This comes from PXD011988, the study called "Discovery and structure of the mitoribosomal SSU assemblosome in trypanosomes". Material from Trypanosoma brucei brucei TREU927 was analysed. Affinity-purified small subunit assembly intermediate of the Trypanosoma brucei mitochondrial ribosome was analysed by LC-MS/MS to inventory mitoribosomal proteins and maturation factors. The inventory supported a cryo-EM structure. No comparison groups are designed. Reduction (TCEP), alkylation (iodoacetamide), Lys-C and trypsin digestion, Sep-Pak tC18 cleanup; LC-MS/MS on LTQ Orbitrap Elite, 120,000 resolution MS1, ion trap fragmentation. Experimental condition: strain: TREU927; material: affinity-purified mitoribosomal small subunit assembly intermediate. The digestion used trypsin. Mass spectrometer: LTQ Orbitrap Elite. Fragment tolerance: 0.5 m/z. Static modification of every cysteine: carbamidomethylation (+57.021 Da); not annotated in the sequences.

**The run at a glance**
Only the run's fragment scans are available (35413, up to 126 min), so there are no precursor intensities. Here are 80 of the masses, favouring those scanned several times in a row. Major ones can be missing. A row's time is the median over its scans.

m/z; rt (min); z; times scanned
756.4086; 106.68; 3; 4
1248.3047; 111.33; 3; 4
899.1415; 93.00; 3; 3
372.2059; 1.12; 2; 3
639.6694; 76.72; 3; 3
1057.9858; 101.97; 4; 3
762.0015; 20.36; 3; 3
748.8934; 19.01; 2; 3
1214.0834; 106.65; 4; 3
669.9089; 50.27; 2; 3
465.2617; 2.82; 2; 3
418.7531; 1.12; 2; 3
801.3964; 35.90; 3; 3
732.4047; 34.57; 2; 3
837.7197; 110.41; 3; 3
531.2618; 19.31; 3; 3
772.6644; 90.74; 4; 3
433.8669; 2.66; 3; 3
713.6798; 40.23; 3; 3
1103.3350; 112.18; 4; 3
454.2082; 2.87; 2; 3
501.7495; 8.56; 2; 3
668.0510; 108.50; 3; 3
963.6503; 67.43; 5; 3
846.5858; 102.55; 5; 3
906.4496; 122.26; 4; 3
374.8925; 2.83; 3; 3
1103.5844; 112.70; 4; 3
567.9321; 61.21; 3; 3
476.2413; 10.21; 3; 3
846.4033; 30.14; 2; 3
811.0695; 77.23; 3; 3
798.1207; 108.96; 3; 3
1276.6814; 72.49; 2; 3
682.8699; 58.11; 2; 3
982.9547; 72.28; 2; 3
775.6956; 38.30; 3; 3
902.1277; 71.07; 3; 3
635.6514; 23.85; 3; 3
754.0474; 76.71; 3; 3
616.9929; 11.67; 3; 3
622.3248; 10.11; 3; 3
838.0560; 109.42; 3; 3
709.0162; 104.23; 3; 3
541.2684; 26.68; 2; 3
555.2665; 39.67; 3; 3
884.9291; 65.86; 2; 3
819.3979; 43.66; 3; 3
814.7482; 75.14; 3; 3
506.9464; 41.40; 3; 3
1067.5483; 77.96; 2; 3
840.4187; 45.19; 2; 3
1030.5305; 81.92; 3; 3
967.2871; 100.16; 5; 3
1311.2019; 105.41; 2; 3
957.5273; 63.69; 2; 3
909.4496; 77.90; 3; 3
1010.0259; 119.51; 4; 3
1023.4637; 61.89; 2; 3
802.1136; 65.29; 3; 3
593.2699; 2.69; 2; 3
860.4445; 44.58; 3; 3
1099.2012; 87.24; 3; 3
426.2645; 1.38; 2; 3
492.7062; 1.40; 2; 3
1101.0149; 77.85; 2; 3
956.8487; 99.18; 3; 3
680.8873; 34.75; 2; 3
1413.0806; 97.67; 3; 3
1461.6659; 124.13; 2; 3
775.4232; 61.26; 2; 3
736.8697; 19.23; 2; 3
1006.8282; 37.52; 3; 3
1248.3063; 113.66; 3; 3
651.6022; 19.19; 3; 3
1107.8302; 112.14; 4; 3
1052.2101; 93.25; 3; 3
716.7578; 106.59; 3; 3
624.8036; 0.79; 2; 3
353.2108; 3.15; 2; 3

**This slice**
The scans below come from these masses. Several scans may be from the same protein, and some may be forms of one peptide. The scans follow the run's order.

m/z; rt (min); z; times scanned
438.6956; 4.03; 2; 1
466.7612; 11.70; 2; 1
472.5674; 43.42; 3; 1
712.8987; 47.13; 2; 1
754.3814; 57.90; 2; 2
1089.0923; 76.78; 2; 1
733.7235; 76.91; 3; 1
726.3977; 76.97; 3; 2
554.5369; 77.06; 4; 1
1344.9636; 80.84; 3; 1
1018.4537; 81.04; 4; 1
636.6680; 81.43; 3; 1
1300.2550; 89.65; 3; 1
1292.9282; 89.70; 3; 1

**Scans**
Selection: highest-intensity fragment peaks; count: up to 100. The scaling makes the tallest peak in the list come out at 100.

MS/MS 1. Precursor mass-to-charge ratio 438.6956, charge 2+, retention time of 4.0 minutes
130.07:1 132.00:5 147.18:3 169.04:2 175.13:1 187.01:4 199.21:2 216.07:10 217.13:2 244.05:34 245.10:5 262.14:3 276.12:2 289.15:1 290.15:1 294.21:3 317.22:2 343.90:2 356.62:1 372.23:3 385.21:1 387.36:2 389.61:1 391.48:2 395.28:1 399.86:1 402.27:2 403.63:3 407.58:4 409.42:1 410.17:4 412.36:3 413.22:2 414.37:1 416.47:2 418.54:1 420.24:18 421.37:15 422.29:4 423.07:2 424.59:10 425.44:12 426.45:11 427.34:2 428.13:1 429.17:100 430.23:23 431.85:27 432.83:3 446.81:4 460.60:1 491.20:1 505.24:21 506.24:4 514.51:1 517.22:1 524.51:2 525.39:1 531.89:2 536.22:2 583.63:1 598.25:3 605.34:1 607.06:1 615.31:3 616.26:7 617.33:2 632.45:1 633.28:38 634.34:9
Explained peaks: [(147.18, "y1 +K"), (262.14, "y2 +D"), (505.24, "y4 +NE"), (633.28, "y5 +Q"), (317.22, "y5++"), (410.17, "y6++ +W"), (244.05, "b2 +GW"), (372.23, "b3 +Q"), (616.26, "y5-NH3"), (598.25, "b5-NH3"), (216.07, "a2"), (506.24, "y4 isotope"), (617.33, "y5-NH3 isotope"), (634.34, "y5 isotope")]
Proposed peptide: GWQNEDK
Confidence: 99%

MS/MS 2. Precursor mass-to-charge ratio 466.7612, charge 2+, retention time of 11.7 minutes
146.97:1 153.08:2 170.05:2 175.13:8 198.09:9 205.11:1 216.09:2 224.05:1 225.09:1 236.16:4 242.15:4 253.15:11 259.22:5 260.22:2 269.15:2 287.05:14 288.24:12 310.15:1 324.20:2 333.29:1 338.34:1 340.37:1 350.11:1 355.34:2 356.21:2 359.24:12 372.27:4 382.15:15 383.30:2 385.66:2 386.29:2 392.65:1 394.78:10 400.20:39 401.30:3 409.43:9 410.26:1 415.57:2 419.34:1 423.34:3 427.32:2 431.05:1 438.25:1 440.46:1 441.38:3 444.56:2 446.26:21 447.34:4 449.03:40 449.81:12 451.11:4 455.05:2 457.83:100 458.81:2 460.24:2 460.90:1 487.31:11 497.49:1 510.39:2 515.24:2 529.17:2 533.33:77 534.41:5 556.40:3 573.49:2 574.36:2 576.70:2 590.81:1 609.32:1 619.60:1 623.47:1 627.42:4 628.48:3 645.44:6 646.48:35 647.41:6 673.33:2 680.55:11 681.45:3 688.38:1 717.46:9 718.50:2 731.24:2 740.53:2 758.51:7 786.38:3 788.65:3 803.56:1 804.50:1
Explained peaks: [(175.13, "y1 +R"), (288.24, "y2 +I"), (359.24, "y3 +A"), (446.26, "y4 +S"), (533.33, "y5 +S"), (646.48, "y6 +L"), (717.46, "y7 +A"), (394.78, "y8++ +A"), (287.05, "b4"), (400.20, "b5 +L"), (487.31, "b6 +S"), (574.36, "b7 +S"), (645.44, "b8 +A"), (758.51, "b9 +I"), (515.24, "y5-H2O"), (198.09, "b3-H2O"), (269.15, "b4-H2O"), (382.15, "b5-H2O"), (556.40, "b7-H2O"), (627.42, "b8-H2O"), (259.22, "a4"), (372.27, "a5"), (457.83, "p-H2O++"), (383.30, "b5-H2O isotope"), (401.30, "b5 isotope"), (447.34, "y4 isotope"), (534.41, "y5 isotope"), (647.41, "y6 isotope"), (718.50, "y7 isotope")]
Proposed peptide: GSAALSSAIR
Confidence: 99%

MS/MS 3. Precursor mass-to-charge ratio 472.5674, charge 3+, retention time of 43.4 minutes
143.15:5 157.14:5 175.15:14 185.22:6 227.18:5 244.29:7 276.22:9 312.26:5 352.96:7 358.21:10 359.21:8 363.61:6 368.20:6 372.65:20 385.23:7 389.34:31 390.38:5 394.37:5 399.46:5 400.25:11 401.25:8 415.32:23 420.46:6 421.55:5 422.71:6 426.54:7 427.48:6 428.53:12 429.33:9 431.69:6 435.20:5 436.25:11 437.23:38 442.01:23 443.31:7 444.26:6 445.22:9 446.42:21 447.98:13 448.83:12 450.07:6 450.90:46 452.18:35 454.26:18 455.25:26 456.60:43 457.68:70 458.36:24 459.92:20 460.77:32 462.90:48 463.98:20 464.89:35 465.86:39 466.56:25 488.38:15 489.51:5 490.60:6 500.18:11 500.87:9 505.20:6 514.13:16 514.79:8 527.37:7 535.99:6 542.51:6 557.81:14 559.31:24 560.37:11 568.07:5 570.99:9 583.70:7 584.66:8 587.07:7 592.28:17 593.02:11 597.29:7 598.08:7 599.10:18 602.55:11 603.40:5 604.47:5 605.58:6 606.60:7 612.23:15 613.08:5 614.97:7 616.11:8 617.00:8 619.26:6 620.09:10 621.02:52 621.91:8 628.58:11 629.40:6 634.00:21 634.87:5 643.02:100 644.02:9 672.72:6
Explained peaks: nothing assigned
Proposed peptide: not identified

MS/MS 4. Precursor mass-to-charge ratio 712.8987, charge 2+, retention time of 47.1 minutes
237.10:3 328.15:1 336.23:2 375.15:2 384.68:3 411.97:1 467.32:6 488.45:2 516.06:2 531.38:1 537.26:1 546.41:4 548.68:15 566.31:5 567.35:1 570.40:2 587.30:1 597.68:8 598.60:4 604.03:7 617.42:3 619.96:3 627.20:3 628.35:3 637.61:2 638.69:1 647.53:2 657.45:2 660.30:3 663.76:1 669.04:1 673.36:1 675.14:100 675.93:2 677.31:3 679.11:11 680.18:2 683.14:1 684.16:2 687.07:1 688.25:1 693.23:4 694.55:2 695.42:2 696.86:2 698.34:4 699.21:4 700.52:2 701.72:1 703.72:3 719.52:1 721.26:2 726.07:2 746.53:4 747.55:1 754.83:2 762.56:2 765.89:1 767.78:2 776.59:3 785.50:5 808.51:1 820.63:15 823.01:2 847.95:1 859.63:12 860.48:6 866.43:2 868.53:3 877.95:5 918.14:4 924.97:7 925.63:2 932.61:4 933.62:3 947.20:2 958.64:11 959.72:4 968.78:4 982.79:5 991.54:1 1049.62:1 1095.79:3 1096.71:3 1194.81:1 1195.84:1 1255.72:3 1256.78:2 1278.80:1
Explained peaks: [(375.15, "y3 +SLR"), (617.42, "y5 +EL"), (746.53, "y6 +E"), (859.63, "y7 +L"), (958.64, "y8 +V"), (1095.79, "y9 +H"), (548.68, "y9++"), (597.68, "y10++ +V"), (647.53, "y11++ +V"), (467.32, "b4"), (566.31, "b5 +V"), (567.35, "b5 isotope"), (747.55, "y6 isotope"), (860.48, "y7 isotope"), (959.72, "y8 isotope")]
Proposed peptide: MVVHVLEELSLR
Confidence: 99%

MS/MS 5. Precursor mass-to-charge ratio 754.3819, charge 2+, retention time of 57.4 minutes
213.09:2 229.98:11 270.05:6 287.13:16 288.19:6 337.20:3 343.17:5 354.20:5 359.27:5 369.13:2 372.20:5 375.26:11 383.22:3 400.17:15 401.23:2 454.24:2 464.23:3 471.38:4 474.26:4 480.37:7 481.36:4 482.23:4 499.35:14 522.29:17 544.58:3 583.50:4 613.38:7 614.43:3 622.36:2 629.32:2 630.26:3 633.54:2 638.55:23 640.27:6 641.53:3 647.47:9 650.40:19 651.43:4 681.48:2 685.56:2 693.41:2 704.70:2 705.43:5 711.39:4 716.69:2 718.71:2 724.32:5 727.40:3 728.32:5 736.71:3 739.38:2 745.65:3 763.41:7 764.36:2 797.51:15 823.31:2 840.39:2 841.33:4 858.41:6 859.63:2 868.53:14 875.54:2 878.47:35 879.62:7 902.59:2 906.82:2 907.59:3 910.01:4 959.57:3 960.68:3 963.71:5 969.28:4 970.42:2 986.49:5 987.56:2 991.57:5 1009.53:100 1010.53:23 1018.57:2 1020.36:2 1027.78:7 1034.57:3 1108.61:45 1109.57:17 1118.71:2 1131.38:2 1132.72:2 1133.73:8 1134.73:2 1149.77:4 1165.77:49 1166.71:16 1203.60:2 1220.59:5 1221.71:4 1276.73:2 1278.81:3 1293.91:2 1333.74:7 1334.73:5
Explained peaks: [(288.19, "y2 +IR"), (359.27, "y3 +A"), (522.29, "y4 +Y"), (650.40, "y5 +Q"), (763.41, "y6 +I"), (878.47, "y7 +D"), (1009.53, "y8 +M"), (1108.61, "y9 +V"), (1278.81, "y11 +GL"), (229.98, "b2 +ND"), (287.13, "b3 +G"), (400.17, "b4 +L"), (499.35, "b5 +V"), (630.26, "b6 +M"), (858.41, "b8 +DI"), (986.49, "b9 +Q"), (1220.59, "b11 +YA"), (1333.74, "b12 +I"), (991.57, "y8-H2O"), (213.09, "b2-NH3"), (270.05, "b3-NH3"), (383.22, "b4-NH3"), (727.40, "b7-H2O"), (728.32, "b7-NH3"), (840.39, "b8-H2O"), (841.33, "b8-NH3"), (372.20, "a4"), (401.23, "b4 isotope"), (651.43, "y5 isotope"), (764.36, "y6 isotope"), (879.62, "y7 isotope"), (987.56, "b9 isotope"), (1010.53, "y8 isotope"), (1109.57, "y9 isotope"), (1334.73, "b12 isotope")]
Proposed peptide: NDGLVMDIQYAIR
Confidence: 99%

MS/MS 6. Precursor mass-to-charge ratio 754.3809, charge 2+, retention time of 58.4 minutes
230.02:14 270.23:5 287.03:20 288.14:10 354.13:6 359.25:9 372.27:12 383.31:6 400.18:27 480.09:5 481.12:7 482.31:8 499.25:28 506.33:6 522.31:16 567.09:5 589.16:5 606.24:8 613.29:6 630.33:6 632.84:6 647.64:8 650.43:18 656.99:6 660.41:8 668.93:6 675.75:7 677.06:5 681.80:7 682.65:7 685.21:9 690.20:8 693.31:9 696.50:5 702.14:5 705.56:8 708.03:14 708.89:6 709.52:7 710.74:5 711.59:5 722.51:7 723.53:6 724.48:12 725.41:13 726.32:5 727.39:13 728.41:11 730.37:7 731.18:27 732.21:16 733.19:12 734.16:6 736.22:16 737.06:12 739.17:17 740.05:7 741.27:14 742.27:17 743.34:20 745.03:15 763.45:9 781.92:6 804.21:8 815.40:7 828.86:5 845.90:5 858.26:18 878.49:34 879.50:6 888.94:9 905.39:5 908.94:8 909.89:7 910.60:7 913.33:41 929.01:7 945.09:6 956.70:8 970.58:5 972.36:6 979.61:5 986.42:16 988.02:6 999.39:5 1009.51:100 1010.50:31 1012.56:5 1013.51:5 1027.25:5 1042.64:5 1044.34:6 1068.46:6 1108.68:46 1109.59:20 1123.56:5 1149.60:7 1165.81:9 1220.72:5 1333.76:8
Same precursor as scan 5. The peaks in common include that scan's b12, y3, y4, y5, y6, y7, y8 and y9.
Explained peaks: [(359.25, "y3 +AIR"), (522.31, "y4 +Y"), (650.43, "y5 +Q"), (763.45, "y6 +I"), (878.49, "y7 +D"), (1009.51, "y8 +M"), (1108.68, "y9 +V"), (230.02, "b2 +ND"), (287.03, "b3 +G"), (400.18, "b4 +L"), (499.25, "b5 +V"), (630.33, "b6 +M"), (858.26, "b8 +DI"), (986.42, "b9 +Q"), (1149.60, "b10 +Y"), (1333.76, "b12 +AI"), (270.23, "y2-H2O"), (482.31, "b5-NH3"), (613.29, "b6-NH3"), (727.39, "b7-H2O"), (372.27, "a4"), (879.50, "y7 isotope"), (1010.50, "y8 isotope"), (1109.59, "y9 isotope")]
Proposed peptide: NDGLVMDIQYAIR
Confidence: 99%

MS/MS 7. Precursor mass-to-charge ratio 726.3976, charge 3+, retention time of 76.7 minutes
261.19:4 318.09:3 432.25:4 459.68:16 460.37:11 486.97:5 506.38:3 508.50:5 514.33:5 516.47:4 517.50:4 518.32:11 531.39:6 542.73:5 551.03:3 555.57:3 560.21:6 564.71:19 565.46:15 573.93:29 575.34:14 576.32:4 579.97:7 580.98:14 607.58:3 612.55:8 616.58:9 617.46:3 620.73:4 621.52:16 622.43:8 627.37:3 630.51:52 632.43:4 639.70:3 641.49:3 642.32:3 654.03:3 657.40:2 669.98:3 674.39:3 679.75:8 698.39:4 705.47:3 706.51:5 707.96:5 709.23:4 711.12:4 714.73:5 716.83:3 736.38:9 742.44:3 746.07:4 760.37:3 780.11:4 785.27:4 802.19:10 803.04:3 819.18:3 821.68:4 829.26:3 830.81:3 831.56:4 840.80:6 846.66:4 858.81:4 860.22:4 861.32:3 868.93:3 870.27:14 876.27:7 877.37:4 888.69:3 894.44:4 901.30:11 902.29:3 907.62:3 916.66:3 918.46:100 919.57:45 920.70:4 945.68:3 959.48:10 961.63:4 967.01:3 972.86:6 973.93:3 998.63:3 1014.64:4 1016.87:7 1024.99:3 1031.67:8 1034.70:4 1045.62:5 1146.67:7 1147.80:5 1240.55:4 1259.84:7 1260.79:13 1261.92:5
Explained peaks: [(518.32, "y5"), (575.34, "y6 +G"), (918.46, "y9 +PVF"), (459.68, "y9++"), (1031.67, "y10 +L"), (831.56, "b6"), (1146.67, "b9 +TTL"), (573.93, "b9++"), (1259.84, "b10 +L"), (630.51, "b10++"), (802.19, "b13++ +PVF"), (621.52, "b10-H2O++"), (576.32, "y6 isotope"), (919.57, "y9 isotope"), (1147.80, "b9 isotope")]
Proposed peptide: LRWEFVTTLLPVFGGNEAK
Confidence: 99%

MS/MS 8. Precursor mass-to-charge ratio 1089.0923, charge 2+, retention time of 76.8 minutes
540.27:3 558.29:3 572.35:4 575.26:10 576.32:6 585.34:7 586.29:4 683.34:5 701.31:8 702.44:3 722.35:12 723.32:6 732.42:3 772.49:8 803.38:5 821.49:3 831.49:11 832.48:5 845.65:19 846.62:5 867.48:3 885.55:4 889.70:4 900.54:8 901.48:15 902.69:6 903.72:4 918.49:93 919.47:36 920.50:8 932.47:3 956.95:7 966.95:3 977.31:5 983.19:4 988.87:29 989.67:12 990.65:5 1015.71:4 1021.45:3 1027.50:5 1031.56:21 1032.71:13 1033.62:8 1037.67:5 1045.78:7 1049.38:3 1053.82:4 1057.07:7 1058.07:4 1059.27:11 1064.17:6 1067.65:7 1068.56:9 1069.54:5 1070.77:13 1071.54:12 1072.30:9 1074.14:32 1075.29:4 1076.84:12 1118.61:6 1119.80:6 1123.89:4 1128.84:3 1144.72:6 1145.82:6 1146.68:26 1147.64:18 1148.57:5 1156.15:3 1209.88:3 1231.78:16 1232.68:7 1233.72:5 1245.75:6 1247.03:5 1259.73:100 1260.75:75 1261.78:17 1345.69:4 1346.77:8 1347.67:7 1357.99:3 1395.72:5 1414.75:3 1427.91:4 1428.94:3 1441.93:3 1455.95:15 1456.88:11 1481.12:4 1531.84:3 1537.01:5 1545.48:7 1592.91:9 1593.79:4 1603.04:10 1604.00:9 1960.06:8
Same neutral mass as scan 7, in a different charge state and at about the same time. The peaks in common include that scan's b6, b9, b10, y6, y9 and y10.
Explained peaks: [(575.26, "y6"), (722.35, "y7 +F"), (821.49, "y8 +V"), (918.49, "y9 +P"), (1031.56, "y10 +L"), (1144.72, "y11 +L"), (1245.75, "y12 +T"), (1346.77, "y13 +T"), (1592.91, "y15 +FV"), (585.34, "b4"), (732.42, "b5 +F"), (831.49, "b6 +V"), (932.47, "b7 +T"), (1146.68, "b9 +TL"), (1259.73, "b10 +L"), (1455.95, "b12 +PV"), (1603.04, "b13 +F"), (1960.06, "b17"), (558.29, "y6-NH3"), (900.54, "y9-H2O"), (901.48, "y9-NH3"), (1118.61, "a9"), (1231.78, "a10"), (723.32, "y7 isotope"), (832.48, "b6 isotope"), (919.47, "y9 isotope"), (1147.64, "b9 isotope"), (1260.75, "b10 isotope"), (1347.67, "y13 isotope"), (1456.88, "b12 isotope"), (1593.79, "y15 isotope"), (1604.00, "b13 isotope")]
Proposed peptide: LRWEFVTTLLPVFGGNEAK
Confidence: 99%

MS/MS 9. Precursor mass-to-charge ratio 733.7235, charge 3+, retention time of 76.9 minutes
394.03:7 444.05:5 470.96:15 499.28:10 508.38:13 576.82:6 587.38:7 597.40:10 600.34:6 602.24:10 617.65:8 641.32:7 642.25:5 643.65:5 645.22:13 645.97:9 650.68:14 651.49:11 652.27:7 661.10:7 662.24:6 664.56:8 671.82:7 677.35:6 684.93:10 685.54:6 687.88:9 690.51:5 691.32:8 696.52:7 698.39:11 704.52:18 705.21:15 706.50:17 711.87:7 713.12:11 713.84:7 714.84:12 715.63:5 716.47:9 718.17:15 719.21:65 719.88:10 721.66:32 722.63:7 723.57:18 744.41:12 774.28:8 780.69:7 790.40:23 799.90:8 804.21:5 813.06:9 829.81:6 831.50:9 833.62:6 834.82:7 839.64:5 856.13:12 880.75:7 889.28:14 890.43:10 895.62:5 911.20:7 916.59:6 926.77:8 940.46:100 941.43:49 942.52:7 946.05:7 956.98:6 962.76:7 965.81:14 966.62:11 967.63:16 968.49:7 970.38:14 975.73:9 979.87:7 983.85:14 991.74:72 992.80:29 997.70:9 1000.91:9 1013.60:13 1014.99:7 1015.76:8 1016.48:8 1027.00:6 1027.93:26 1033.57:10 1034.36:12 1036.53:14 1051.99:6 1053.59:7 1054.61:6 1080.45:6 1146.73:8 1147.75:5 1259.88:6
Compared with scan 7, this peptide measures about 21.98 Da heavier. The peaks in common include scan 7's b6, b9 and b10. Moved by the same mass, divided by the ion's charge: scan 7's y6 to 597.40, y9 to 940.46, y9++ to 470.96, y10 to 1053.59.
Explained peaks: [(597.40, "y6"), (744.41, "y7 +F"), (940.46, "y9 +PV"), (470.96, "y9++"), (1053.59, "y10 +L"), (684.93, "y13++ +TTL"), (965.81, "y17++"), (831.50, "b6"), (1033.57, "b8 +TT"), (1146.73, "b9 +L"), (1259.88, "b10 +L"), (991.74, "b17++"), (1027.00, "b18++ +A"), (1016.48, "b8-NH3"), (941.43, "y9 isotope"), (1054.61, "y10 isotope"), (1147.75, "b9 isotope")]
Proposed peptide: LRWEFVTTLLPVFGGNEAK with a sodium ion in place of a proton (+21.982 Da); the site is not settled
Confidence: 90%

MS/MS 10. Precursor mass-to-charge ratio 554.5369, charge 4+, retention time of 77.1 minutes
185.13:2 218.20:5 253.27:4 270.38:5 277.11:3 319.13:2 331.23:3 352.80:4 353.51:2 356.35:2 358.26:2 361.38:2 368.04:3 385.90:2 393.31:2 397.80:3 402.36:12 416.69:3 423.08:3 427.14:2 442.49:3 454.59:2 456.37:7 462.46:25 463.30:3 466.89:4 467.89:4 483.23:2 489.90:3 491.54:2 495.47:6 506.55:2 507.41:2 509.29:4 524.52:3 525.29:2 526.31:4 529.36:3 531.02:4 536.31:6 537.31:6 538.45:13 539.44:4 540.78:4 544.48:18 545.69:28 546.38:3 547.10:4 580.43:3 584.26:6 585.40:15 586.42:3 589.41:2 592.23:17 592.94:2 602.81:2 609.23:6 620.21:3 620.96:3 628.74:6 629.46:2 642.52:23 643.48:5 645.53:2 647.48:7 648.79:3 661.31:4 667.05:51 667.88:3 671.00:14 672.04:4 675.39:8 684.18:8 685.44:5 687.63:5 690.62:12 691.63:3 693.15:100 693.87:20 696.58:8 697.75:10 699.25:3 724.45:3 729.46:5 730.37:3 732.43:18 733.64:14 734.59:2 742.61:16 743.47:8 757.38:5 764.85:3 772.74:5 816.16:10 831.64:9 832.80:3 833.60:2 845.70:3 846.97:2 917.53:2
Explained peaks: nothing assigned
Proposed peptide: unknown

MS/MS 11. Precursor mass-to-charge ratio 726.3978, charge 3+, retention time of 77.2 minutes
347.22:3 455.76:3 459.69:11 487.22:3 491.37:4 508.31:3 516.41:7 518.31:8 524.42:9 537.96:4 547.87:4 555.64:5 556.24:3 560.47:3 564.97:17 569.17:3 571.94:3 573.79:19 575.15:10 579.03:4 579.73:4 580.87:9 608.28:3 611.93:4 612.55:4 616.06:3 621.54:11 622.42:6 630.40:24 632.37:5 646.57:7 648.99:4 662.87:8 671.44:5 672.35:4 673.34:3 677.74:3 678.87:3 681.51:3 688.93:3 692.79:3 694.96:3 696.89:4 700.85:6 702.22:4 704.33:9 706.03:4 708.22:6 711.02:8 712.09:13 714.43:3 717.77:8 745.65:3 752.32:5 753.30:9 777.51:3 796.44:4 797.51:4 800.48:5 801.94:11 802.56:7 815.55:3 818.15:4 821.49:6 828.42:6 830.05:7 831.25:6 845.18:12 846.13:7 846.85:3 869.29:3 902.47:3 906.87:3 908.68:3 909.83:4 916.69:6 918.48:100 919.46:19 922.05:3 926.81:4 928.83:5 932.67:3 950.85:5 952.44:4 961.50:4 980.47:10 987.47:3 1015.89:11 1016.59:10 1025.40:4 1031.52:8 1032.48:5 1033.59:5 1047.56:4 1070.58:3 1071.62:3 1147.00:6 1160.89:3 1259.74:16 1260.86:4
The same precursor as scan 7. Shared peaks include scan 7's b10, b10++, b13++, y5, y6, y9, y9++ and y10.
Explained peaks: [(347.22, "y3 +EAK"), (518.31, "y5 +GN"), (575.15, "y6 +G"), (918.48, "y9 +PVF"), (459.69, "y9++"), (1031.52, "y10 +L"), (1033.59, "b8"), (573.79, "b9++ +L"), (1259.74, "b10 +L"), (630.40, "b10++"), (801.94, "b13++ +PVF"), (980.47, "b17++"), (1015.89, "b18++ +A"), (704.33, "y7-H2O"), (564.97, "b9-H2O++"), (621.54, "b10-H2O++"), (919.46, "y9 isotope"), (1260.86, "b10 isotope")]
Proposed peptide: LRWEFVTTLLPVFGGNEAK
Confidence: 99%

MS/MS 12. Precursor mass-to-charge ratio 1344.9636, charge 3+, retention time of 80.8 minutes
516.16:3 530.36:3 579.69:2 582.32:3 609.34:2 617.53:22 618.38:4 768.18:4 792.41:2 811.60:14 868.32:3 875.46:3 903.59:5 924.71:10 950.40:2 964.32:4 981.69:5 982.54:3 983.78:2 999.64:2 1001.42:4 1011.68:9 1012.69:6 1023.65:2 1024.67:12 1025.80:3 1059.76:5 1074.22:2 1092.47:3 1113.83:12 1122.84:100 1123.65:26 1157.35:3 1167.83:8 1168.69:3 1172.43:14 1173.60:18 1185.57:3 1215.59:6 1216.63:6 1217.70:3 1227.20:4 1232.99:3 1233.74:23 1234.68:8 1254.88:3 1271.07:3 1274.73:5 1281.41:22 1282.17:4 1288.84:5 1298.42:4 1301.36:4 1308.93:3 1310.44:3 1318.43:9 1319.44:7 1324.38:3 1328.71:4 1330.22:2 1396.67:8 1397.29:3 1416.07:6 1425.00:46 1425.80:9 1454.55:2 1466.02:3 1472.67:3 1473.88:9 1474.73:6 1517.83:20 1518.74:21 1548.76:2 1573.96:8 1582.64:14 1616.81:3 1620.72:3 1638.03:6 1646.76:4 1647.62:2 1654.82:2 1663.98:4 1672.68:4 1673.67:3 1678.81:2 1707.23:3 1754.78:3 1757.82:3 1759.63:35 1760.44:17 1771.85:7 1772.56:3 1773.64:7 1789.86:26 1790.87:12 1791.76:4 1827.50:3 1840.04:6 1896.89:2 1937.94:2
Explained peaks: [(1233.74, "y14"), (617.53, "y14++"), (811.60, "y17++ +SWD"), (924.71, "y19++ +IL"), (1024.67, "y21++ +SL"), (1074.22, "y22++ +V"), (1122.84, "y23++ +P"), (1172.43, "y24++ +V"), (1281.41, "y26++ +FA"), (1425.00, "y29++ +GDD"), (1517.83, "y31++ +SV"), (1582.64, "y32++ +E"), (1759.63, "y35++ +PEQ"), (1173.60, "y35+++"), (516.16, "b5"), (1185.57, "b11"), (1472.67, "b14 +GDD"), (1789.86, "b17 +FAV"), (1215.59, "y14-H2O"), (1113.83, "y23-H2O++"), (1454.55, "b14-H2O"), (1672.68, "b16-H2O"), (1771.85, "b17-H2O"), (1234.68, "y14 isotope"), (1790.87, "b17 isotope")]
Proposed peptide: GLANCPEQESVGDDFAVPVSLILSWDGPGSSGGSGSGDRR
Confidence: 90%

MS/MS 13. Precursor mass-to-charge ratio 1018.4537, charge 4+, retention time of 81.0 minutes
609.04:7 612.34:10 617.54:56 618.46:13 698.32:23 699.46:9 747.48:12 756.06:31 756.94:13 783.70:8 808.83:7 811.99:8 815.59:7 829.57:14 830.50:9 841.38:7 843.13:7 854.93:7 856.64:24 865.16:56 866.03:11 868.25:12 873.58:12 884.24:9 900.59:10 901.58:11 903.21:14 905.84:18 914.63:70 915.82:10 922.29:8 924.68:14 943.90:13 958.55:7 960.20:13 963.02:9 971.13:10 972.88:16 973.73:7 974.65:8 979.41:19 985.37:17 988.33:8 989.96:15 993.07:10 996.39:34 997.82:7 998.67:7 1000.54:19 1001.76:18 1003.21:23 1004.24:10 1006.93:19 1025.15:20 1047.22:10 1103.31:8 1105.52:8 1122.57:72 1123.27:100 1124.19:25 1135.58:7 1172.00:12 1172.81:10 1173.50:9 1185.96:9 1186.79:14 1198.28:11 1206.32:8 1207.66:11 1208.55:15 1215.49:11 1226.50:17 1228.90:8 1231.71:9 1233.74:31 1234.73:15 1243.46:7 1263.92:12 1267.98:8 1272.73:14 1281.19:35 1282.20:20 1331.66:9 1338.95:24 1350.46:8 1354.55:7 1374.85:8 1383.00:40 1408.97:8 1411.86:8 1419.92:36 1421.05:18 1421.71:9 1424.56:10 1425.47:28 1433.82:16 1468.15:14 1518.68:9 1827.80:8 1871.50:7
Explained peaks: nothing assigned
Proposed peptide: no confident match

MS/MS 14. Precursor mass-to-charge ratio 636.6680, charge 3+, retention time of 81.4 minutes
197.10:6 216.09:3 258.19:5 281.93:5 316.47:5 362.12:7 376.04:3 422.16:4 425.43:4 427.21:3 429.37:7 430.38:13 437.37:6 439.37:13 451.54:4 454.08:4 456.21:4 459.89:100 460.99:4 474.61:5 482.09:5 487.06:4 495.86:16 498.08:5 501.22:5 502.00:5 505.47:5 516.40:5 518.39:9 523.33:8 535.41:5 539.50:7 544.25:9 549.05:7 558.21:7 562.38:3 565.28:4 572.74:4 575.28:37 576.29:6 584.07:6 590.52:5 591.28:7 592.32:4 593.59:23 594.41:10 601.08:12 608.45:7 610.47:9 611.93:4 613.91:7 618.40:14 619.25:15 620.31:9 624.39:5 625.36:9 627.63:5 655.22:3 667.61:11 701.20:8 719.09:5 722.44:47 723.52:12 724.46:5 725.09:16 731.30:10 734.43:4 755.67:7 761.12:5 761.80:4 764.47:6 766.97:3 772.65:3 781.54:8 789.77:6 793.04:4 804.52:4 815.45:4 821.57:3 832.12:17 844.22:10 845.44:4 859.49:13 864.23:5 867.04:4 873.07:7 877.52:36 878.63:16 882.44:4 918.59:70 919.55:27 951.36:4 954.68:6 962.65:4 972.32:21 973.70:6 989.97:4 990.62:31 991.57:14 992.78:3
Compared with scan 8, this peptide measures about 269.19 Da lighter. The peaks in common include that scan's y6, y7, y8 and y9. Moved by the same mass: scan 8's b6 to 562.38 (b4 here), b9 to 877.52 (b7 here), b10 to 990.62 (b8 here).
Explained peaks: [(518.39, "y5"), (575.28, "y6 +G"), (722.44, "y7 +F"), (821.57, "y8 +V"), (918.59, "y9 +P"), (459.89, "y9++"), (516.40, "y10++ +L"), (562.38, "b4"), (764.47, "b6 +TT"), (877.52, "b7 +L"), (439.37, "b7++"), (990.62, "b8 +L"), (495.86, "b8++"), (667.61, "b11++ +PVF"), (859.49, "b7-H2O"), (544.25, "b4-H2O or b9++"), (576.29, "y6 isotope"), (878.63, "b7 isotope"), (919.55, "y9 isotope"), (991.57, "b8 isotope")]
Proposed peptide: WEFVTTLLPVFGGNEAK
Confidence: 99%

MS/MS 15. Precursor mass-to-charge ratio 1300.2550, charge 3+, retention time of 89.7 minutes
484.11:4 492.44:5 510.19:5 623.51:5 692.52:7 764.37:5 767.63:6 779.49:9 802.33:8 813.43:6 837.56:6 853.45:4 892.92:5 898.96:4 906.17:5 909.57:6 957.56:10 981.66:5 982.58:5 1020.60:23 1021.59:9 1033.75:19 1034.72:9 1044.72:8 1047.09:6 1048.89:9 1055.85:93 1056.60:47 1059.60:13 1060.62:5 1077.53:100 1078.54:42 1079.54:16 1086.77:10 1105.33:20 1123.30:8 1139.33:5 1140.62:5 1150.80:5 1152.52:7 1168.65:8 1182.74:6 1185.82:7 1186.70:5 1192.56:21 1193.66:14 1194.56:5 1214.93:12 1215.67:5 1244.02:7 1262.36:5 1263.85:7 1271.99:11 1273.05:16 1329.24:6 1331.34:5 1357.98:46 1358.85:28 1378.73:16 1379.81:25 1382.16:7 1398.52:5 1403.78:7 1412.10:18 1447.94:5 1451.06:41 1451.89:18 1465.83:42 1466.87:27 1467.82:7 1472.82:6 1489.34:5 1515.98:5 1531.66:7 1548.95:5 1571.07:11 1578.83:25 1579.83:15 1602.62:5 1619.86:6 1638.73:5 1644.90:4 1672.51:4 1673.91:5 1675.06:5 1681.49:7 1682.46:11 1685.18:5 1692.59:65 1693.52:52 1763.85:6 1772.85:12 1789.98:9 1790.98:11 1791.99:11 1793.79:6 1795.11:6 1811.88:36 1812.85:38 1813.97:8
Explained peaks: nothing assigned
Proposed peptide: no reliable match

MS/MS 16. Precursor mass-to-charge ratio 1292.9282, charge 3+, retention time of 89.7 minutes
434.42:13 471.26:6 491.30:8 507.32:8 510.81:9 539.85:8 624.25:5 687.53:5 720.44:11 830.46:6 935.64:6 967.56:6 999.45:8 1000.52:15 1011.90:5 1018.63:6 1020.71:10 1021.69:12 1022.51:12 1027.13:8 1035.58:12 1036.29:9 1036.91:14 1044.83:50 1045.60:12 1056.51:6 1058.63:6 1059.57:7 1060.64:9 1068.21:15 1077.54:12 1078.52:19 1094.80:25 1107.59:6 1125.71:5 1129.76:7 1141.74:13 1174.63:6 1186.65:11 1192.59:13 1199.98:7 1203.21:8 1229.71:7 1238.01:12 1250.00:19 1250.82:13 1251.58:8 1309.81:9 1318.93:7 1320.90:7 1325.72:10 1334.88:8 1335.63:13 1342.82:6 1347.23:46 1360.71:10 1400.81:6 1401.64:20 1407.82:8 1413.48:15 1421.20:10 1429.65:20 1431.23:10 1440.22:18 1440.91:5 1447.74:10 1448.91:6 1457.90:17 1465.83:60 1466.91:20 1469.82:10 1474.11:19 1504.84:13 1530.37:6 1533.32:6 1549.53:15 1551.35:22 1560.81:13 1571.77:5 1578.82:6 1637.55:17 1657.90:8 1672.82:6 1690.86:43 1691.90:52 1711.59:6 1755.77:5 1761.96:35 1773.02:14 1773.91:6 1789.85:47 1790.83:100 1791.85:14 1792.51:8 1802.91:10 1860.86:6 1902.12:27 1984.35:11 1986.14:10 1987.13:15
Compared with scan 12, this peptide measures about 156.11 Da lighter. The peaks in common include scan 12's b17. Moved by the same mass, divided by the ion's charge: scan 12's y14 to 1077.54 (y13 here), y23++ to 1044.83 (y22++ here), y26++ to 1203.21 (y25++ here).
Explained peaks: [(434.42, "y4"), (491.30, "y5 +G"), (1020.71, "y12"), (510.81, "y12++"), (1077.54, "y13 +G"), (1192.59, "y14 +D"), (1465.83, "y16 +SW"), (1578.82, "y17 +L"), (1691.90, "y18 +I"), (1044.83, "y22++"), (1129.76, "y24++ +AV"), (1203.21, "y25++ +F"), (999.45, "b9"), (1690.86, "b16"), (1789.85, "b17 +V"), (1986.14, "b19 +PV"), (1400.81, "b26++"), (1429.65, "b27++ +G"), (1059.57, "y13-H2O"), (1060.64, "y13-NH3"), (1174.63, "y14-H2O"), (1360.71, "y15-H2O"), (1447.74, "y16-H2O"), (1560.81, "y17-H2O"), (1058.63, "a10"), (1448.91, "y16-H2O isotope"), (1466.91, "y16 isotope"), (1987.13, "b19 isotope")]
Proposed peptide: GLANCPEQESVGDDFAVPVSLILSWDGPGSSGGSGSGDR
Confidence: 90%

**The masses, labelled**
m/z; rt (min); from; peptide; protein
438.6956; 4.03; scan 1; GWQNEDK; Tb08.5H5.480
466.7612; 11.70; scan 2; GSAALSSAIR; Tb08.5H5.480
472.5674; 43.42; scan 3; unknown; -
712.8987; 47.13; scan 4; MVVHVLEELSLR; Tb08.5H5.480
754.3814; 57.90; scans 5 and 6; NDGLVMDIQYAIR; Tb08.5H5.480
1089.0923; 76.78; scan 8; LRWEFVTTLLPVFGGNEAK; Tb08.5H5.480
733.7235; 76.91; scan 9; LRWEFVTTLLPVFGGNEAK + a sodium ion in place of a proton (+21.982 Da) (site open); Tb08.5H5.480
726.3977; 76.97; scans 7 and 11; LRWEFVTTLLPVFGGNEAK; Tb08.5H5.480
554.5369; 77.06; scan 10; unknown; -
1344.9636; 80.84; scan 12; GLANCPEQESVGDDFAVPVSLILSWDGPGSSGGSGSGDRR; Tb08.5H5.480
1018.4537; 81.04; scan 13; unknown; -
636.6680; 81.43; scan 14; WEFVTTLLPVFGGNEAK; Tb08.5H5.480
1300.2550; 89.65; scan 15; unknown; -
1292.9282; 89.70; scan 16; GLANCPEQESVGDDFAVPVSLILSWDGPGSSGGSGSGDR; Tb08.5H5.480

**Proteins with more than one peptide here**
- Scans 1, 2, 4, 5, 6, 7, 8, 9, 11, 12, 14 and 16: 8 peptides of Uncharacterized protein (Tb08.5H5.480, Q57UJ2). These scans cover residues 1288-1327, 1341-1350, 1366-1397 and 1405-1423 of its 1788 residues.